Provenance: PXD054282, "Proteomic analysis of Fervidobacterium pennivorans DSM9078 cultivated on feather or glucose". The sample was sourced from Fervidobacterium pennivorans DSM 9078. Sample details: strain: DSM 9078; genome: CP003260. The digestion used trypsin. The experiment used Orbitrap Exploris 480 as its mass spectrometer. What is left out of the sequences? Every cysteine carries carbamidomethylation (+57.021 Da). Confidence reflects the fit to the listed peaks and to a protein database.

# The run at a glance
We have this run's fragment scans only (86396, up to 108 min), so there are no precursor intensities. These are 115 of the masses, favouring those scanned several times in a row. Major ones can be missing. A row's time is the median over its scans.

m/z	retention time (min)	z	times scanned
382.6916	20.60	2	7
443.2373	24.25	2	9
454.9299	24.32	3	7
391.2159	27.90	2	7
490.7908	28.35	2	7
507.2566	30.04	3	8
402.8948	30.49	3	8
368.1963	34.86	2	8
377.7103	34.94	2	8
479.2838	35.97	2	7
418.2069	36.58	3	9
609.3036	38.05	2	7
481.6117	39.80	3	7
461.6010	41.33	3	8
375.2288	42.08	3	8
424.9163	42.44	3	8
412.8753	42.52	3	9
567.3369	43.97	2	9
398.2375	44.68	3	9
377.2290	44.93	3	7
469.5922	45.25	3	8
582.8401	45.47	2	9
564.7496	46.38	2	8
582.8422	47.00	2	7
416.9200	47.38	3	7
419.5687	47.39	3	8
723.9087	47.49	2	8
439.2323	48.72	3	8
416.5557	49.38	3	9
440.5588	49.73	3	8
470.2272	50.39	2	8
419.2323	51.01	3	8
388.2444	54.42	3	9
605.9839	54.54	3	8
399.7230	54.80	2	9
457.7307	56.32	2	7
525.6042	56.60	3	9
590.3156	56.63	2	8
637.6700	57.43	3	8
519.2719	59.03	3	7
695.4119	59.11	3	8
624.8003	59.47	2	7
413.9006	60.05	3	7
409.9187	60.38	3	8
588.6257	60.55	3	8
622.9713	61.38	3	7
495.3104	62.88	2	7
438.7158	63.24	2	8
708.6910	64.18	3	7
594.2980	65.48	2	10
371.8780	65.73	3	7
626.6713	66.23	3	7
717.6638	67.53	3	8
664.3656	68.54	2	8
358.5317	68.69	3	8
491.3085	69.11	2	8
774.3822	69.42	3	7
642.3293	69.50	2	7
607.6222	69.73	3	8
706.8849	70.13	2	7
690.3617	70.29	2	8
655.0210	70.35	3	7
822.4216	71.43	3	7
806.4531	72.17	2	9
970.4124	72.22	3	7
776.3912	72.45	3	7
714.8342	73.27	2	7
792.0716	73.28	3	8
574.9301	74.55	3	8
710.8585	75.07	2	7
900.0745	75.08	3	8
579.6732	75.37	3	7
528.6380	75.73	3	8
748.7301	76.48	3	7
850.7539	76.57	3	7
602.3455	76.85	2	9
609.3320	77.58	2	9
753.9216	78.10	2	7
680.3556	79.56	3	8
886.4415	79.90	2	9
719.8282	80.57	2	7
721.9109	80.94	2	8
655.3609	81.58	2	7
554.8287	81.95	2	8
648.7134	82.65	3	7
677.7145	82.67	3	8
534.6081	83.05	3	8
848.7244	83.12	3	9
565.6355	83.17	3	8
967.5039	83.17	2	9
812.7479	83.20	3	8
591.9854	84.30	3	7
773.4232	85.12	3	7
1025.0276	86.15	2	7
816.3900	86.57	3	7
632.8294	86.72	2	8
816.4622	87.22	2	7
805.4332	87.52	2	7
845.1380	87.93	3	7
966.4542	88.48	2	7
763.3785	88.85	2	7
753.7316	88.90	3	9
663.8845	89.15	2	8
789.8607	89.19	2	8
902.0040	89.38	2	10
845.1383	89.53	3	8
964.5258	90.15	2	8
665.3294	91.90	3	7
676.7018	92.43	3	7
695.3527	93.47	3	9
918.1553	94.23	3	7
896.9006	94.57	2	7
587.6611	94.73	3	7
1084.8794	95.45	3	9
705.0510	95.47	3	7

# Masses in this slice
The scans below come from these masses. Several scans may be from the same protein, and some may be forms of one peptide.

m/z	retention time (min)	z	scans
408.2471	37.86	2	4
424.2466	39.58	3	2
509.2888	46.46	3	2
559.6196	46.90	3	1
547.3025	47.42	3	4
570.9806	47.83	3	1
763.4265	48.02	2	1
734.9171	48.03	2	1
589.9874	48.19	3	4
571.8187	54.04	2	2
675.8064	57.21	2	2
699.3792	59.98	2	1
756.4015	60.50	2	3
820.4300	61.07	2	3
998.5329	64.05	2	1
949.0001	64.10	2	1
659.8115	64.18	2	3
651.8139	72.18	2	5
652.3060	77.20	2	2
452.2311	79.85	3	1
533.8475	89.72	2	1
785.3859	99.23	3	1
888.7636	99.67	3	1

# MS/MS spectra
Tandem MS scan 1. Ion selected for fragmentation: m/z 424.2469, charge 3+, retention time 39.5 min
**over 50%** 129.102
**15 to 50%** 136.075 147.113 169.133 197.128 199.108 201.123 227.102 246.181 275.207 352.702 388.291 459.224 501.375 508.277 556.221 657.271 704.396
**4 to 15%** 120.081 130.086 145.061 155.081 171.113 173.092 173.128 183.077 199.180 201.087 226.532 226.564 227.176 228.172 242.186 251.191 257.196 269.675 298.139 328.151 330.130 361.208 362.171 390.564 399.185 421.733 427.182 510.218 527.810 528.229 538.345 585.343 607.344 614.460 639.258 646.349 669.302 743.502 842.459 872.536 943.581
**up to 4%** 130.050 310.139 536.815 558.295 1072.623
Interpretation: TPEAEEILIKK
Certainty: near certain, 99%
Competing matches: none
What each peak is: 129.102 y1-H2O, 130.086 y1-NH3, 147.113 y1, 171.113 a2, 199.108 b2, 251.191 y4^2+, 257.196 y2-H2O, 275.207 y2, 298.139 int PEA, 310.139 b3-H2O, 328.151 b3, 330.130 int EAE, 388.291 y3, 390.564 y10^3+, 399.185 b4, 427.182 int PEAE, 501.375 y4, 510.218 b5-H2O, 527.810 y9-H2O^2+, 528.229 b5, 536.815 y9^2+, 556.221 int PEAEE, 585.343 y10^2+, 614.460 y5, 639.258 b6-H2O, 657.271 b6, 743.502 y6, 872.536 y7, 943.581 y8, 1072.623 y9

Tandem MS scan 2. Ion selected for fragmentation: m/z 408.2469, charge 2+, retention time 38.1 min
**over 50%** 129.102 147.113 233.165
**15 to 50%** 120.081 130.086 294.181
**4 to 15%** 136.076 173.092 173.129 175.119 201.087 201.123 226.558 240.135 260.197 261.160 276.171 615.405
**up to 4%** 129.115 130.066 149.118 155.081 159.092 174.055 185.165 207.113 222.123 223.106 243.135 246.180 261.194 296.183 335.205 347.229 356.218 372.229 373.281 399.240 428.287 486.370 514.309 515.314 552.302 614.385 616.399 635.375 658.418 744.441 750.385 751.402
Interpretation: AEEILIK
Certainty: near certain, 99%
Competing matches: none
What each peak is: 129.102 y1-H2O, 130.086 y1-NH3, 147.113 y1, 173.092 a2, 201.087 b2, 260.197 y2, 356.218 int EIL, 373.281 y3, 399.240 parent-H2O^2+, 615.405 y5

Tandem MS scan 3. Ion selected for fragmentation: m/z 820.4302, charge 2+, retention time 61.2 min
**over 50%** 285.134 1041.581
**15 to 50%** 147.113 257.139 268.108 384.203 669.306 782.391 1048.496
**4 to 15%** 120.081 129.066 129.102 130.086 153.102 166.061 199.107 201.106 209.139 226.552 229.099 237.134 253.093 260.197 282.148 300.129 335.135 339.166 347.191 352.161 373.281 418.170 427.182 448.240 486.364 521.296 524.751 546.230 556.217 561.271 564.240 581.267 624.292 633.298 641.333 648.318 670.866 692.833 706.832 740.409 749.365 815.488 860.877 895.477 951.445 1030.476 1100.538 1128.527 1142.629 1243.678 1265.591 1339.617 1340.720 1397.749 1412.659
Against scan 2, this peptide measures about 824.37 Da heavier. The peaks in common include that scan's y1, y2 and y3.
Interpretation: GANGPTTPEAEEILIK
Certainty: near certain, 99%
Competing matches: none
What each peak is: 129.066 b2, 129.102 y1-H2O, 130.086 y1-NH3, 147.113 y1, 260.197 y2, 300.129 b4, 373.281 y3, 427.182 int PEAE, 486.364 y4, 521.296 y9^2+, 581.267 b7-H2O, 669.306 int PEAEEI, 670.866 y12^2+, 815.488 y7, 1041.581 y9, 1142.629 y10, 1243.678 y11, 1340.720 y12, 1397.749 y13

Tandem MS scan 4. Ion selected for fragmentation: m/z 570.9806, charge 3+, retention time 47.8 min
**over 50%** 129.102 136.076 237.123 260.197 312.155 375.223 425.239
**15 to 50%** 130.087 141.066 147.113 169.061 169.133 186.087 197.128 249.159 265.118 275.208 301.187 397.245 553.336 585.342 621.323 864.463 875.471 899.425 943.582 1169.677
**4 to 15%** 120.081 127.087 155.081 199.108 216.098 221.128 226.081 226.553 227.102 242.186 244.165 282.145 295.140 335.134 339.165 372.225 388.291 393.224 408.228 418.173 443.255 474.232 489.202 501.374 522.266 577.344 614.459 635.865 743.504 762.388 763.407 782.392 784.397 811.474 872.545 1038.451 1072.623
Compared with scan 1, the neutral mass is about 440.20 Da heavier. The peaks in common include scan 1's y3, y4, y5, y6, y7, y8, y9 and y10^2+.
Interpretation: ANGPTTPEAEEILIKK
Certainty: near certain, 99%
Competing matches: none
What each peak is: 129.102 y1-H2O, 130.087 y1-NH3, 147.113 y1, 169.061 b2-NH3, 186.087 b2, 226.081 b3-NH3, 275.208 y2, 388.291 y3, 501.374 y4, 585.342 y10^2+, 614.459 y5, 635.865 y11^2+, 743.504 y6, 872.545 y7, 943.582 y8, 1072.623 y9, 1169.677 y10

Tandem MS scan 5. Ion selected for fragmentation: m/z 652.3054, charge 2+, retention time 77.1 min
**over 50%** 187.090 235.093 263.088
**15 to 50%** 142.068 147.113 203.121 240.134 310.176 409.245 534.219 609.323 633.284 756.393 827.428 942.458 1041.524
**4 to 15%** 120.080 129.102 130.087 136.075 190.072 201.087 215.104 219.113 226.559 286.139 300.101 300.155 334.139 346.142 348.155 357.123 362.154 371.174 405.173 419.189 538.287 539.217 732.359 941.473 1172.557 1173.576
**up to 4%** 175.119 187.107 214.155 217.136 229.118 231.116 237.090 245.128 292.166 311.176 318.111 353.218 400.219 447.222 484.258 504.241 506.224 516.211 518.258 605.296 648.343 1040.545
Interpretation: MMVN[Deamidated]AFAEVYK
Certainty: near certain, 99%
Competing matches: none
What each peak is: 120.080 imm. F, 129.102 y1-H2O, 130.087 y1-NH3, 136.075 imm. Y, 147.113 y1, 187.107 int VN[Deamidated]-CO, 201.087 int AE, 203.121 int MV-CO, 215.104 int VN[Deamidated], 219.113 int AF, 229.118 int EV, 231.116 int MV, 235.093 a2, 263.088 b2, 286.139 int VN[Deamidated]A, 292.166 y2-H2O, 300.155 int AEV, 310.176 y2, 334.139 int N[Deamidated]AF, 346.142 int MVN[Deamidated], 348.155 int FAE, 362.154 b3, 405.173 int N[Deamidated]AFA, 409.245 y3, 419.189 int AFAE, 447.222 int FAEV, 538.287 y4, 609.323 y5, 756.393 y6, 827.428 y7, 942.458 y8, 1041.524 y9, 1172.557 y10

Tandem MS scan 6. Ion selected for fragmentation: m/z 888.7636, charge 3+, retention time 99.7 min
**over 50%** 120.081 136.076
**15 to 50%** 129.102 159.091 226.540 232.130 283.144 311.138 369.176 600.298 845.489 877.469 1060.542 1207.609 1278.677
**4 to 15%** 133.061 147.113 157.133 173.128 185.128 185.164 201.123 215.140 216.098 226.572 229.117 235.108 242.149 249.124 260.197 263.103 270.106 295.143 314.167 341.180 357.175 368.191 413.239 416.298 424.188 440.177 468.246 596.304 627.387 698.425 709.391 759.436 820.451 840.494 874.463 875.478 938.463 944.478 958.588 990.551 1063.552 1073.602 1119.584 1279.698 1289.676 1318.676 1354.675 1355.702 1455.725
Interpretation: YFEWVQDLQTFFWDIDDIRK
Certainty: near certain, 99%
Competing matches: none
What each peak is: 120.081 imm. F, 129.102 y1-H2O, 136.076 imm. Y, 147.113 y1, 159.091 imm. W, 201.123 int DL-CO, 229.117 int DL, 242.149 int LQ, 249.124 int TF, 283.144 a2, 295.143 int FF, 311.138 b2, 357.175 int QDL, 416.298 y3, 440.177 b3, 759.436 y6, 874.463 y7, 1060.542 y8, 1207.609 y9, 1354.675 y10, 1455.725 y11

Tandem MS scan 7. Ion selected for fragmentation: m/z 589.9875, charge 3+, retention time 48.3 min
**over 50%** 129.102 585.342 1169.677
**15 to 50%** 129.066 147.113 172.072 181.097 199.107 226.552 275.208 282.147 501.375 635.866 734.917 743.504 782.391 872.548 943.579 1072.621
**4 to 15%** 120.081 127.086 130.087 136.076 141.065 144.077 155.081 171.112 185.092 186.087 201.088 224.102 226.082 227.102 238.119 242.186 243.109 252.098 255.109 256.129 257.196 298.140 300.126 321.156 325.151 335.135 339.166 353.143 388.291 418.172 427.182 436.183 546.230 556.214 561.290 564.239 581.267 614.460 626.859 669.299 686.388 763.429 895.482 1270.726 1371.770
Compared with scan 4, the neutral mass is about 57.02 Da heavier. Shared peaks include scan 4's y5, y6, y7, y8, y9, y10, y10^2+ and y11^2+. Moved by the same mass: scan 4's b2 to 243.109 (b3 here).
Interpretation: GANGPTTPEAEEILIKK
Certainty: near certain, 99%
Competing matches: none
What each peak is: 127.086 int GP-CO, 129.066 b2, 129.102 y1-H2O, 130.087 y1-NH3, 144.077 int NG-CO, 147.113 y1, 155.081 int GP, 171.112 int PT-CO, 172.072 int NG, 181.097 int PT-H2O, 186.087 int AN, 199.107 int PT, 201.088 int EA, 226.082 b3-NH3, 227.102 int PE, 238.119 int GPT-H2O, 242.186 int IK, 243.109 b3, 256.129 int GPT, 257.196 y2-H2O, 275.208 y2, 298.140 int PEA, 388.291 y3, 427.182 int PEAE, 501.375 y4, 581.267 b7-H2O, 585.342 y10^2+, 614.460 y5, 626.859 y11-H2O^2+, 635.866 y11^2+, 686.388 y12^2+, 734.917 y13^2+, 743.504 y6, 763.429 y14^2+, 872.548 y7, 943.579 y8, 1072.621 y9, 1169.677 y10, 1270.726 y11, 1371.770 y12

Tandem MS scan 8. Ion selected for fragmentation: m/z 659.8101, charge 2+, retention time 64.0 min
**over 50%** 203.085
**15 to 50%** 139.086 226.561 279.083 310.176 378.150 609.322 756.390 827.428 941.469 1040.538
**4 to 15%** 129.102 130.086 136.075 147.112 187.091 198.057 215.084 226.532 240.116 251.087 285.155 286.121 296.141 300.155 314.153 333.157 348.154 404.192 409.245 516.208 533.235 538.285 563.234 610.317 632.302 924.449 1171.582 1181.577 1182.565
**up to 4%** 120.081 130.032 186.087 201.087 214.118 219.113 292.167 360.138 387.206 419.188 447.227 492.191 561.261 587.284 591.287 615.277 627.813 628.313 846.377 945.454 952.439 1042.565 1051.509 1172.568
Relative to scan 5, this peptide measures about 15.01 Da heavier. Recurring here: that scan's y1, y2, y3, y4, y5, y6 and y7.
Interpretation: M[Oxidation]MVNAFAEVYK
Certainty: very likely, 95%
Competing matches: none
What each peak is: 120.081 imm. F, 129.102 y1-H2O, 130.086 y1-NH3, 136.075 imm. Y, 147.112 y1, 186.087 int NA, 201.087 int AE, 214.118 int VN, 215.084 b2-CH4SO, 219.113 int AF, 251.087 a2, 279.083 b2, 285.155 int VNA, 292.167 y2-H2O, 300.155 int AEV, 310.176 y2, 314.153 b3-CH4SO, 333.157 int NAF, 348.154 int FAE, 360.138 b3-H2O, 378.150 b3, 404.192 int NAFA, 409.245 y3, 419.188 int AFAE, 492.191 b4, 538.285 y4, 563.234 b5, 609.322 y5, 627.813 parent-CH4SO^2+, 628.313 parent-CH4SO^2+ iso1, 756.390 y6, 827.428 y7, 846.377 b8-CH4SO, 924.449 y8-NH3, 941.469 y8, 1040.538 y9, 1171.582 y10

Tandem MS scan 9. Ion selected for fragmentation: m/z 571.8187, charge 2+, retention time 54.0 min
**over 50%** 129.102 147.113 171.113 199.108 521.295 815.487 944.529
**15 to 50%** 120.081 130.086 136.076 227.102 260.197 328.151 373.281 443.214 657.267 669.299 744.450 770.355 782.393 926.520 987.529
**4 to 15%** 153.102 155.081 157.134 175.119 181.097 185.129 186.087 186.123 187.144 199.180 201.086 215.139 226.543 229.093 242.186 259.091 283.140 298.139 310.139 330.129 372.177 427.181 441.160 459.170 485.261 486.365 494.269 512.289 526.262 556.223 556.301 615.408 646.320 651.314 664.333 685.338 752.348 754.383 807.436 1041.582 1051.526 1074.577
Against scan 1, the neutral mass is about 128.10 Da lighter. The peaks in common include scan 1's b2, b3, b6 and y1. Moved by the same mass: that scan's y3 to 260.197 (y2 here), y4 to 373.281 (y3 here), y5 to 486.365 (y4 here), y6 to 615.408 (y5 here), y7 to 744.450 (y6 here).
Interpretation: TPEAEEILIK
Certainty: near certain, 99%
Competing matches: none
What each peak is: 129.102 y1-H2O, 130.086 y1-NH3, 147.113 y1, 171.113 a2, 181.097 b2-H2O, 199.108 b2, 201.086 int EA, 227.102 int PE, 242.186 y2-H2O, 259.091 int EE, 260.197 y2, 298.139 int PEA, 310.139 b3-H2O, 328.151 b3, 330.129 int EAE, 372.177 int EEI, 373.281 y3, 427.181 int PEAE, 443.214 int AEEI, 459.170 int EAEE, 485.261 int EEIL, 486.365 y4, 512.289 y9-H2O^2+, 521.295 y9^2+, 556.223 int PEAEE, 615.408 y5, 657.267 b6, 744.450 y6, 752.348 b7-H2O, 770.355 b7, 815.487 y7, 926.520 y8-H2O, 944.529 y8, 1041.582 y9

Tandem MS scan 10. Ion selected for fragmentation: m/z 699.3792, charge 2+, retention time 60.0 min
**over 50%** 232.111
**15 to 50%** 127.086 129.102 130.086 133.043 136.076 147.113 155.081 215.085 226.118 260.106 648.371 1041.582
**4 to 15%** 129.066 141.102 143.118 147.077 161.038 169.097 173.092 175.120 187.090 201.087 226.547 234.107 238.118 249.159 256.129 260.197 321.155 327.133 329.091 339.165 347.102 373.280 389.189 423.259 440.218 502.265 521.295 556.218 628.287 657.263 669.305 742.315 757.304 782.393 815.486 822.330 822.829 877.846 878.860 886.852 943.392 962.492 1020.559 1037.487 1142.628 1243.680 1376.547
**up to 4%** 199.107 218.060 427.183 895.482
Against scan 3, this peptide measures about 242.10 Da lighter. Recurring here: that scan's y1, y2, y3, y7, y9, y9^2+, y10 and y11.
Interpretation: GPTTPEAEEILIK
Certainty: near certain, 99%
Competing matches: none
What each peak is: 127.086 a2, 129.102 y1-H2O, 130.086 y1-NH3, 147.113 y1, 155.081 b2, 238.118 b3-H2O, 256.129 b3, 260.197 y2, 339.165 b4-H2O, 373.280 y3, 427.183 int PEAE, 521.295 y9^2+, 669.305 int PEAEEI, 815.486 y7, 1041.582 y9, 1142.628 y10, 1243.680 y11

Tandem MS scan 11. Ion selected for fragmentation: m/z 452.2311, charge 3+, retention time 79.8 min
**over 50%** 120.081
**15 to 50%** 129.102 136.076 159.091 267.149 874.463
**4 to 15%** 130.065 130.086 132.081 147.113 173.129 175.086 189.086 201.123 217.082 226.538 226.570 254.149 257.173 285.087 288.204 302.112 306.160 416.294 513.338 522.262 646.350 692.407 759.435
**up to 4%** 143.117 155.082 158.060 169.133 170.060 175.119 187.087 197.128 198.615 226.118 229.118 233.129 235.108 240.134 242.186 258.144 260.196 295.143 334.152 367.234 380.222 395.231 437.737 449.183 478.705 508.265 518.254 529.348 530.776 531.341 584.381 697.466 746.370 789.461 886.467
Against scan 6, this peptide measures about 1309.60 Da lighter. The peaks in common include scan 6's y1, y3, y6 and y7.
Interpretation: FFWDIDDIRK
Certainty: near certain, 98%
Competing matches: none
What each peak is: 120.081 imm. F, 129.102 y1-H2O, 130.086 y1-NH3, 147.113 y1, 159.091 imm. W, 201.123 int DI-CO, 229.118 int DI, 267.149 a2, 295.143 b2, 302.112 int WD, 380.222 y6^2+, 416.294 y3, 437.737 y7^2+, 449.183 int FWD, 522.262 y8-NH3^2+, 530.776 y8^2+, 646.350 y5, 759.435 y6, 874.463 y7

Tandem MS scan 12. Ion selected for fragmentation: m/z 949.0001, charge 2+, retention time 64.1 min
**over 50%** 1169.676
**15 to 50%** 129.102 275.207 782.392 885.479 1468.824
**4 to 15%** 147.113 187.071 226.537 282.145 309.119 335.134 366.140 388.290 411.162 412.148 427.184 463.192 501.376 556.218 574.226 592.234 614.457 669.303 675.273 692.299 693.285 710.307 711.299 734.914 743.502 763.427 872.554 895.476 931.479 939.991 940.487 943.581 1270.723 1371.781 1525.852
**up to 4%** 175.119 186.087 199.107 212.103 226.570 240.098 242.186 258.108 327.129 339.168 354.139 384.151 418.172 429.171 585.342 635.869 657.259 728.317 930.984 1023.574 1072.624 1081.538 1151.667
Compared with scan 7, this peptide measures about 129.04 Da heavier. Recurring here: scan 7's y9, y10, y10^2+, y11, y11^2+, y12, y13^2+ and y14^2+. Moved by the same mass: that scan's b2 to 258.108 (b3 here).
Interpretation: EGANGPTTPEAEEILIKK
Certainty: near certain, 99%
Competing matches: none
What each peak is: 129.102 y1-H2O, 147.113 y1, 186.087 int AN, 187.071 b2, 199.107 int PT, 240.098 b3-H2O, 242.186 int IK, 258.108 b3, 275.207 y2, 354.139 b4-H2O, 388.290 y3, 411.162 b5-H2O, 412.148 b5-NH3, 427.184 int PEAE, 429.171 b5, 501.376 y4, 585.342 y10^2+, 614.457 y5, 635.869 y11^2+, 710.307 b8-H2O, 711.299 b8-NH3, 728.317 b8, 734.914 y13^2+, 743.502 y6, 763.427 y14^2+, 939.991 parent-H2O^2+, 940.487 parent-NH3^2+, 943.581 y8, 1072.624 y9, 1151.667 y10-H2O, 1169.676 y10, 1270.723 y11, 1371.781 y12, 1468.824 y13, 1525.852 y14

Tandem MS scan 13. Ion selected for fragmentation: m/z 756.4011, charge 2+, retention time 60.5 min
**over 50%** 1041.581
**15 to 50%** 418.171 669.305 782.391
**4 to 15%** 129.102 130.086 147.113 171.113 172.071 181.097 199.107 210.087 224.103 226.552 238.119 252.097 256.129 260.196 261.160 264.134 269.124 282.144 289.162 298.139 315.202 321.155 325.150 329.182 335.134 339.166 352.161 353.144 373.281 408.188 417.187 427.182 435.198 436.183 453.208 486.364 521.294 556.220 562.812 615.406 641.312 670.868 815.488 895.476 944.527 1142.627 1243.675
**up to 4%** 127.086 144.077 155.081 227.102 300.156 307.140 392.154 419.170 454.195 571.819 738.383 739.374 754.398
Against scan 10, the neutral mass is about 114.04 Da heavier. Recurring here: scan 10's y1, y2, y3, y7, y9, y9^2+, y10 and y11. Shifted by that mass: scan 10's b2 to 269.124 (b3 here).
Interpretation: NGPTTPEAEEILIK
Certainty: near certain, 99%
Competing matches: none
What each peak is: 127.086 int GP-CO, 129.102 y1-H2O, 130.086 y1-NH3, 144.077 a2, 147.113 y1, 155.081 int GP, 171.113 int PT-CO, 172.071 b2, 181.097 int PT-H2O, 199.107 int PT, 227.102 int PE, 238.119 int GPT-H2O, 252.097 b3-NH3, 256.129 int GPT, 260.196 y2, 269.124 b3, 282.144 int PTT-H2O, 298.139 int PEA, 300.156 int PTT, 352.161 b4-H2O, 353.144 b4-NH3, 373.281 y3, 427.182 int PEAE, 453.208 b5-H2O, 454.195 b5-NH3, 486.364 y4, 521.294 y9^2+, 556.220 int PEAEE, 562.812 y10-H2O^2+, 571.819 y10^2+, 615.406 y5, 669.305 int PEAEEI, 670.868 y12^2+, 815.488 y7, 944.527 y8, 1041.581 y9, 1142.627 y10, 1243.675 y11

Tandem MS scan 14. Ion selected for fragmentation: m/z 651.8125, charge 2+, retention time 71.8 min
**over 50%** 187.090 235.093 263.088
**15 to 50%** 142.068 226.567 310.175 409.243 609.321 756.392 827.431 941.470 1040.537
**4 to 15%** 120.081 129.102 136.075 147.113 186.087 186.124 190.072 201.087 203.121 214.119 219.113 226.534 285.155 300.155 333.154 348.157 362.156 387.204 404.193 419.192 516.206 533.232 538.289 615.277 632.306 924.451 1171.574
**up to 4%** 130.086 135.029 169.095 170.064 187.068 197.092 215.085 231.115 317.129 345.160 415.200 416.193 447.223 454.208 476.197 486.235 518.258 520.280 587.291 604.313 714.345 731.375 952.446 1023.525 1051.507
Against scan 5, this peptide measures about 0.99 Da lighter. Shared peaks include scan 5's b3, y1, y2, y3, y4, y5, y6 and y7. Shifted by that mass: that scan's y8 to 941.470, y9 to 1040.537, y10 to 1171.574.
Interpretation: MMVNAFAEVYK
Certainty: near certain, 99%
Competing matches: none
What each peak is: 120.081 imm. F, 129.102 y1-H2O, 130.086 y1-NH3, 136.075 imm. Y, 147.113 y1, 186.087 int NA, 186.124 int VN-CO, 201.087 int AE, 203.121 int MV-CO, 214.119 int VN, 219.113 int AF, 231.115 int MV, 235.093 a2, 263.088 b2, 285.155 int VNA, 300.155 int AEV, 310.175 y2, 333.154 int NAF, 345.160 int MVN, 348.157 int FAE, 362.156 b3, 404.193 int NAFA, 409.243 y3, 416.193 int MVNA, 419.192 int AFAE, 447.223 int FAEV, 476.197 b4, 520.280 y4-H2O, 538.289 y4, 609.321 y5, 756.392 y6, 827.431 y7, 924.451 y8-NH3, 941.470 y8, 1040.537 y9, 1171.574 y10

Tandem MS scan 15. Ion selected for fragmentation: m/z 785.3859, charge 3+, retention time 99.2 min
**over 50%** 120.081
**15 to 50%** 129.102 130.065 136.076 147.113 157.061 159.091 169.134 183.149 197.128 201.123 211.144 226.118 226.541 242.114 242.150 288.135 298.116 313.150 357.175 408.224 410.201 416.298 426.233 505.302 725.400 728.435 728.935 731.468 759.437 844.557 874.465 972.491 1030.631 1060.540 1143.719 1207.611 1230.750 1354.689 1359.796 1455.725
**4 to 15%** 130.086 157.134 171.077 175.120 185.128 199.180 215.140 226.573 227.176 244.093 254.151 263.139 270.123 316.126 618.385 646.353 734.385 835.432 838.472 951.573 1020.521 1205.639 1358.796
Relative to scan 6, this peptide measures about 310.13 Da lighter. Shared peaks include scan 6's y1, y3, y6, y7, y8, y9, y10 and y11.
Interpretation: EWVQDLQTFFWDIDDIRK
Certainty: near certain, 99%
Competing matches: none
What each peak is: 120.081 imm. F, 129.102 y1-H2O, 130.086 y1-NH3, 147.113 y1, 159.091 imm. W, 288.135 a2, 298.116 b2-H2O, 316.126 b2, 357.175 int QDL, 416.298 y3, 646.353 y5, 759.437 y6, 874.465 y7, 1060.540 y8, 1207.611 y9, 1354.689 y10, 1455.725 y11

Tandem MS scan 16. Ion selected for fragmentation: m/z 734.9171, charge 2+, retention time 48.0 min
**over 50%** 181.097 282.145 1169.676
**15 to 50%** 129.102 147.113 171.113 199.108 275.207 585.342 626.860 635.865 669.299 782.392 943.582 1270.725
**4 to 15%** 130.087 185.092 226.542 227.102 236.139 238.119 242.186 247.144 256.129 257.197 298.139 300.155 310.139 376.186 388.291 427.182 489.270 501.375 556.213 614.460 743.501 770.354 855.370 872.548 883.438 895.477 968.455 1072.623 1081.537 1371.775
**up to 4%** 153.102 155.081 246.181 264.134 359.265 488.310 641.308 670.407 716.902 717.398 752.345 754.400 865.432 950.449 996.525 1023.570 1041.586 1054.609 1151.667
Relative to scan 1, this peptide measures about 198.10 Da heavier. The peaks in common include that scan's y3, y4, y5, y6, y7, y8, y9 and y10^2+. Shifted by that mass, divided by the ion's charge: scan 1's b6 to 855.370 (b8 here), y9^2+ to 635.865 (y11^2+ here).
Interpretation: PTTPEAEEILIKK
Certainty: near certain, 99%
Competing matches: none
What each peak is: 129.102 y1-H2O, 130.087 y1-NH3, 147.113 y1, 171.113 a2, 181.097 b2-H2O, 199.108 b2, 227.102 int PE, 242.186 int IK, 257.197 y2-H2O, 275.207 y2, 282.145 b3-H2O, 298.139 int PEA, 300.155 b3, 388.291 y3, 427.182 int PEAE, 501.375 y4, 585.342 y10^2+, 614.460 y5, 626.860 y11-H2O^2+, 635.865 y11^2+, 743.501 y6, 855.370 b8, 872.548 y7, 943.582 y8, 950.449 b9-H2O, 968.455 b9, 1054.609 y9-H2O, 1072.623 y9, 1081.537 b10, 1151.667 y10-H2O, 1169.676 y10, 1270.725 y11, 1371.775 y12

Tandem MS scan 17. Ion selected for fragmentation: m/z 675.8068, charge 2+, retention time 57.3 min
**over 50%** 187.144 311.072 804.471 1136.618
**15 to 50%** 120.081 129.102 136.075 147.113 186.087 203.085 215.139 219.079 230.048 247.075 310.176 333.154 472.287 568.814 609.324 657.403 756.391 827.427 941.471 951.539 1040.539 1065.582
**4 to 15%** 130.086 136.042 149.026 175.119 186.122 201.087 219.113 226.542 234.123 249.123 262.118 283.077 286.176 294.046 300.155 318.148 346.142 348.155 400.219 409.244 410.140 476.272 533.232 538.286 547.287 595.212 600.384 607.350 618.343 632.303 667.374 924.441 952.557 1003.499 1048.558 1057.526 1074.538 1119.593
Compared with scan 8, the neutral mass is about 31.99 Da heavier. Shared peaks include that scan's y2, y3, y4, y5, y6, y7, y8 and y9. Moved by the same mass: scan 8's b2 to 311.072, b3 to 410.140.
Interpretation: M[Oxidation]M[Dioxidation]VNAFAEVYK
Certainty: very likely, 90%
Competing matches: none
What each peak is: 120.081 imm. F, 129.102 y1-H2O, 130.086 y1-NH3, 136.075 imm. Y, 147.113 y1, 247.075 b2-CH4SO, 283.077 a2, 300.155 int AEV, 310.176 y2, 311.072 b2, 333.154 int NAF, 346.142 b3-CH4SO, 348.155 int FAE, 409.244 y3, 410.140 b3, 538.286 y4, 609.324 y5, 756.391 y6, 827.427 y7, 924.441 y8-NH3, 941.471 y8, 1040.539 y9

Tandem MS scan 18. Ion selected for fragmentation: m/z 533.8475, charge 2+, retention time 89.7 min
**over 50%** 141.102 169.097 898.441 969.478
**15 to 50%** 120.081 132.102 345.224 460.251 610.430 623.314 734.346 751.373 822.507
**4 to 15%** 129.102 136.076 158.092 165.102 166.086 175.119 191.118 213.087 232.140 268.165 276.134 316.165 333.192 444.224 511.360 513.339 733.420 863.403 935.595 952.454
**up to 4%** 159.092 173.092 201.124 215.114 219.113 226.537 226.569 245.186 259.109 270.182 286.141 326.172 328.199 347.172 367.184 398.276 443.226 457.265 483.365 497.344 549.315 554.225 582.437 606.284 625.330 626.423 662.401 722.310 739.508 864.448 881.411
Interpretation: KGVLIVPDIL
Certainty: near certain, 98%
Competing matches: none
What each peak is: 132.102 y1, 169.097 b2-NH3, 245.186 y2, 268.165 b3-NH3, 270.182 int GVL, 326.172 int PDI, 398.276 b4, 457.265 y4, 483.365 a5, 511.360 b5, 582.437 a6, 610.430 b6, 822.507 b8, 935.595 b9

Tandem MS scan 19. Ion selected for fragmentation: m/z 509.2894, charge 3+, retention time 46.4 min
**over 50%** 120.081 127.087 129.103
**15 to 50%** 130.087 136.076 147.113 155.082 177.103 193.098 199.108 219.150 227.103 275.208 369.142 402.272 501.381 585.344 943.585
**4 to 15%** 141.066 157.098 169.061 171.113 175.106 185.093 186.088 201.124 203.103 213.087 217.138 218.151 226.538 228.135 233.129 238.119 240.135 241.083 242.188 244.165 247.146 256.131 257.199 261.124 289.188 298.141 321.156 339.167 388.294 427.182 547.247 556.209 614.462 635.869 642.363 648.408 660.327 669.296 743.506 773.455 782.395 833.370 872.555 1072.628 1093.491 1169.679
Compared with scan 16, this peptide measures about 57.03 Da heavier. Recurring here: scan 16's y5, y6, y7, y8, y9, y10, y10^2+ and y11^2+. Shifted by that mass: that scan's b2 to 256.131 (b3 here).
Interpretation: GPTTPEAEEILIKK
Certainty: near certain, 99%
Competing matches: none
What each peak is: 127.087 a2, 129.103 y1-H2O, 130.087 y1-NH3, 147.113 y1, 155.082 b2, 228.135 a3, 238.119 b3-H2O, 256.131 b3, 257.199 y2-H2O, 275.208 y2, 298.141 int PEA, 339.167 b4-H2O, 388.294 y3, 427.182 int PEAE, 501.381 y4, 585.344 y10^2+, 614.462 y5, 635.869 y11^2+, 743.506 y6, 872.555 y7, 943.585 y8, 1072.628 y9, 1169.679 y10

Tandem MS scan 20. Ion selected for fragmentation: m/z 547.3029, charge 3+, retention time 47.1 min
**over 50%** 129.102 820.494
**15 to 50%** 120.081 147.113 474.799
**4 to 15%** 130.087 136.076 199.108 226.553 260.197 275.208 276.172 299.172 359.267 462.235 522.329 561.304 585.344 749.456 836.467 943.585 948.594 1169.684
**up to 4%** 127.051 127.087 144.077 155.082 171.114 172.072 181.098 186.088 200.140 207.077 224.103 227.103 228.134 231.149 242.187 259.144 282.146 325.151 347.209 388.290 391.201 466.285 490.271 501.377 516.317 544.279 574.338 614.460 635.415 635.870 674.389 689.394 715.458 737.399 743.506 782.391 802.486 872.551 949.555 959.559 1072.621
Compared with scan 4, the neutral mass is about 71.03 Da lighter. Recurring here: scan 4's y5, y6, y7, y8, y9, y10, y10^2+ and y11^2+.
Interpretation: NGPTTPEAEEILIKK
Certainty: near certain, 99%
Competing matches: none
What each peak is: 129.102 y1-H2O, 130.087 y1-NH3, 144.077 a2, 147.113 y1, 172.072 b2, 275.208 y2, 388.290 y3, 501.377 y4, 585.344 y10^2+, 614.460 y5, 635.870 y11^2+, 743.506 y6, 872.551 y7, 943.585 y8, 1072.621 y9, 1169.684 y10

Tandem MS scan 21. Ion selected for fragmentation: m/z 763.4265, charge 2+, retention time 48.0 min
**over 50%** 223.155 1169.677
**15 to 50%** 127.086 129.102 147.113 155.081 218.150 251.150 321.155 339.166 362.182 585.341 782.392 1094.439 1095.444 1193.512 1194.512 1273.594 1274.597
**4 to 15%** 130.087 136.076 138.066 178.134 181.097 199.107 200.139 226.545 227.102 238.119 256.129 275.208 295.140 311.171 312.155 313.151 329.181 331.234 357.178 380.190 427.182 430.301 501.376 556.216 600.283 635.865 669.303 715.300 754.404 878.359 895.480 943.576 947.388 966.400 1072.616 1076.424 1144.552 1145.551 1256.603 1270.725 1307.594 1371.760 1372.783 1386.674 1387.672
The same neutral mass as scan 19, at another charge, but 2 min later. Recurring here: that scan's y1, y2, y4, y8, y9, y10, y10^2+ and y11^2+.
Interpretation: GPTTPEAEEILIKK
Certainty: near certain, 99%
Competing matches: none
What each peak is: 127.086 a2, 129.102 y1-H2O, 130.087 y1-NH3, 147.113 y1, 155.081 b2, 238.119 b3-H2O, 256.129 b3, 275.208 y2, 329.181 a4, 339.166 b4-H2O, 357.178 b4, 427.182 int PEAE, 501.376 y4, 585.341 y10^2+, 635.865 y11^2+, 669.303 int PEAEEI, 943.576 y8, 1072.616 y9, 1169.677 y10, 1270.725 y11, 1371.760 y12

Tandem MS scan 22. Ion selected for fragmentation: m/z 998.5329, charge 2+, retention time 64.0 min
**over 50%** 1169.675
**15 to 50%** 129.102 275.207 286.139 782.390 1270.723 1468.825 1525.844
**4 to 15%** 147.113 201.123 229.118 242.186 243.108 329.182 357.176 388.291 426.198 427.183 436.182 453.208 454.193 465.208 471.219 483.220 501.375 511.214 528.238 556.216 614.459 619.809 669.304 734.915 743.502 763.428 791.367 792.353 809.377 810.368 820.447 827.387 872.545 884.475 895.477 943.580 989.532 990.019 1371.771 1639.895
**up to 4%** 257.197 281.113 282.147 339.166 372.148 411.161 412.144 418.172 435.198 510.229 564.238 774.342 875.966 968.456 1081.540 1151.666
Compared with scan 12, the neutral mass is about 99.07 Da heavier. Shared peaks include that scan's y8, y10, y11, y12, y13, y13^2+, y14 and y14^2+. Shifted by that mass: scan 12's b2 to 286.139 (b3 here), b3 to 357.176 (b4 here), b5 to 528.238 (b6 here), b8 to 827.387 (b9 here).
Interpretation: VEGANGPTTPEAEEILIKK
Certainty: near certain, 99%
Competing matches: none
What each peak is: 129.102 y1-H2O, 147.113 y1, 201.123 a2, 229.118 b2, 242.186 int IK, 243.108 int GAN, 257.197 y2-H2O, 275.207 y2, 286.139 b3, 329.182 a4, 339.166 b4-H2O, 357.176 b4, 372.148 int EGAN, 388.291 y3, 427.183 int PEAE, 453.208 b5-H2O, 454.193 b5-NH3, 471.219 b5, 501.375 y4, 510.229 b6-H2O, 511.214 b6-NH3, 528.238 b6, 614.459 y5, 669.304 int PEAEEI, 734.915 y13^2+, 743.502 y6, 763.428 y14^2+, 809.377 b9-H2O, 810.368 b9-NH3, 820.447 y15^2+, 827.387 b9, 872.545 y7, 875.966 y17-NH3^2+, 884.475 y17^2+, 943.580 y8, 989.532 parent-H2O^2+, 990.019 parent-NH3^2+, 1151.666 y10-H2O, 1169.675 y10, 1270.723 y11, 1371.771 y12, 1468.825 y13, 1525.844 y14, 1639.895 y15

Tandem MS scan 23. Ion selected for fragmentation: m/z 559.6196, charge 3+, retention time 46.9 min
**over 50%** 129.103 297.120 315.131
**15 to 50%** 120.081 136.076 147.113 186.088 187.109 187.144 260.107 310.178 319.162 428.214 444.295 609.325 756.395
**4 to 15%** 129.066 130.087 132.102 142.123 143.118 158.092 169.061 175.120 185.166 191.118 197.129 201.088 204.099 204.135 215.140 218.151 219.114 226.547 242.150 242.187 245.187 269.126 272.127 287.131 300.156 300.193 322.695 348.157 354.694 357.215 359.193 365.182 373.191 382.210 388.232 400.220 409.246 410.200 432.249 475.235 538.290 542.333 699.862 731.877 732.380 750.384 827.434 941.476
Compared with scan 8, the neutral mass is about 358.23 Da heavier. Recurring here: that scan's y1, y2, y3, y4, y5, y6, y7 and y8.
Interpretation: LTKM[Oxidation]M[Oxidation]VNAFAEVYK
Certainty: near certain, 99%
Competing matches: none
What each peak is: 120.081 imm. F, 129.103 y1-H2O, 130.087 y1-NH3, 136.076 imm. Y, 147.113 y1, 187.144 a2, 197.129 b2-H2O, 215.140 b2, 300.156 int AEV, 310.178 y2, 348.157 int FAE, 409.246 y3, 538.290 y4, 609.325 y5, 756.395 y6, 827.434 y7, 941.476 y8

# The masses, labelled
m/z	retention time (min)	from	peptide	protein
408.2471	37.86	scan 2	AEEILIK	Glutamate dehydrogenase (H9UD41)
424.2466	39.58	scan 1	TPEAEEILIKK	Glutamate dehydrogenase (H9UD41)
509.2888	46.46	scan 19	GPTTPEAEEILIKK	Glutamate dehydrogenase (H9UD41)
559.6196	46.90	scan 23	LTKM[Oxidation]M[Oxidation]VNAFAEVYK	Glutamate dehydrogenase (H9UD41)
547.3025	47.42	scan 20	NGPTTPEAEEILIKK	Glutamate dehydrogenase (H9UD41)
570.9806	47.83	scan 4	ANGPTTPEAEEILIKK	Glutamate dehydrogenase (H9UD41)
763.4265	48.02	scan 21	GPTTPEAEEILIKK	Glutamate dehydrogenase (H9UD41)
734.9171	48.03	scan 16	PTTPEAEEILIKK	Glutamate dehydrogenase (H9UD41)
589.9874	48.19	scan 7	GANGPTTPEAEEILIKK	Glutamate dehydrogenase (H9UD41)
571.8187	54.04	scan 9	TPEAEEILIK	Glutamate dehydrogenase (H9UD41)
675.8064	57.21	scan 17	M[Oxidation]M[Dioxidation]VNAFAEVYK	Glutamate dehydrogenase (H9UD41)
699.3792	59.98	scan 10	GPTTPEAEEILIK	Glutamate dehydrogenase (H9UD41)
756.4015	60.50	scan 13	NGPTTPEAEEILIK	Glutamate dehydrogenase (H9UD41)
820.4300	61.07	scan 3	GANGPTTPEAEEILIK	Glutamate dehydrogenase (H9UD41)
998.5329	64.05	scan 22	VEGANGPTTPEAEEILIKK	Glutamate dehydrogenase (H9UD41)
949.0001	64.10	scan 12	EGANGPTTPEAEEILIKK	Glutamate dehydrogenase (H9UD41)
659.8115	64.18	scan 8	M[Oxidation]MVNAFAEVYK	Glutamate dehydrogenase (H9UD41)
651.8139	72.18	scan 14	MMVNAFAEVYK	Glutamate dehydrogenase (H9UD41)
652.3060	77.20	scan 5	MMVN[Deamidated]AFAEVYK	Glutamate dehydrogenase (H9UD41)
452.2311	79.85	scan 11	FFWDIDDIRK	Glutamate dehydrogenase (H9UD41)
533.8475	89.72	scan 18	KGVLIVPDIL	Glutamate dehydrogenase (H9UD41)
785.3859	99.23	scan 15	EWVQDLQTFFWDIDDIRK	Glutamate dehydrogenase (H9UD41)
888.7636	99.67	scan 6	YFEWVQDLQTFFWDIDDIRK	Glutamate dehydrogenase (H9UD41)

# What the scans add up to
- Scans 1, 2, 3, 4, 5, 6, 7, 8, 9, 10, 11, 12, 13, 14, 15, 16, 17, 18, 19, 20, 21, 22 and 23: 19 peptides of Glutamate dehydrogenase (Ferpe_1357, H9UD41). These scans cover residues 323-350, 360-379 and 381-394 of its 427 residues.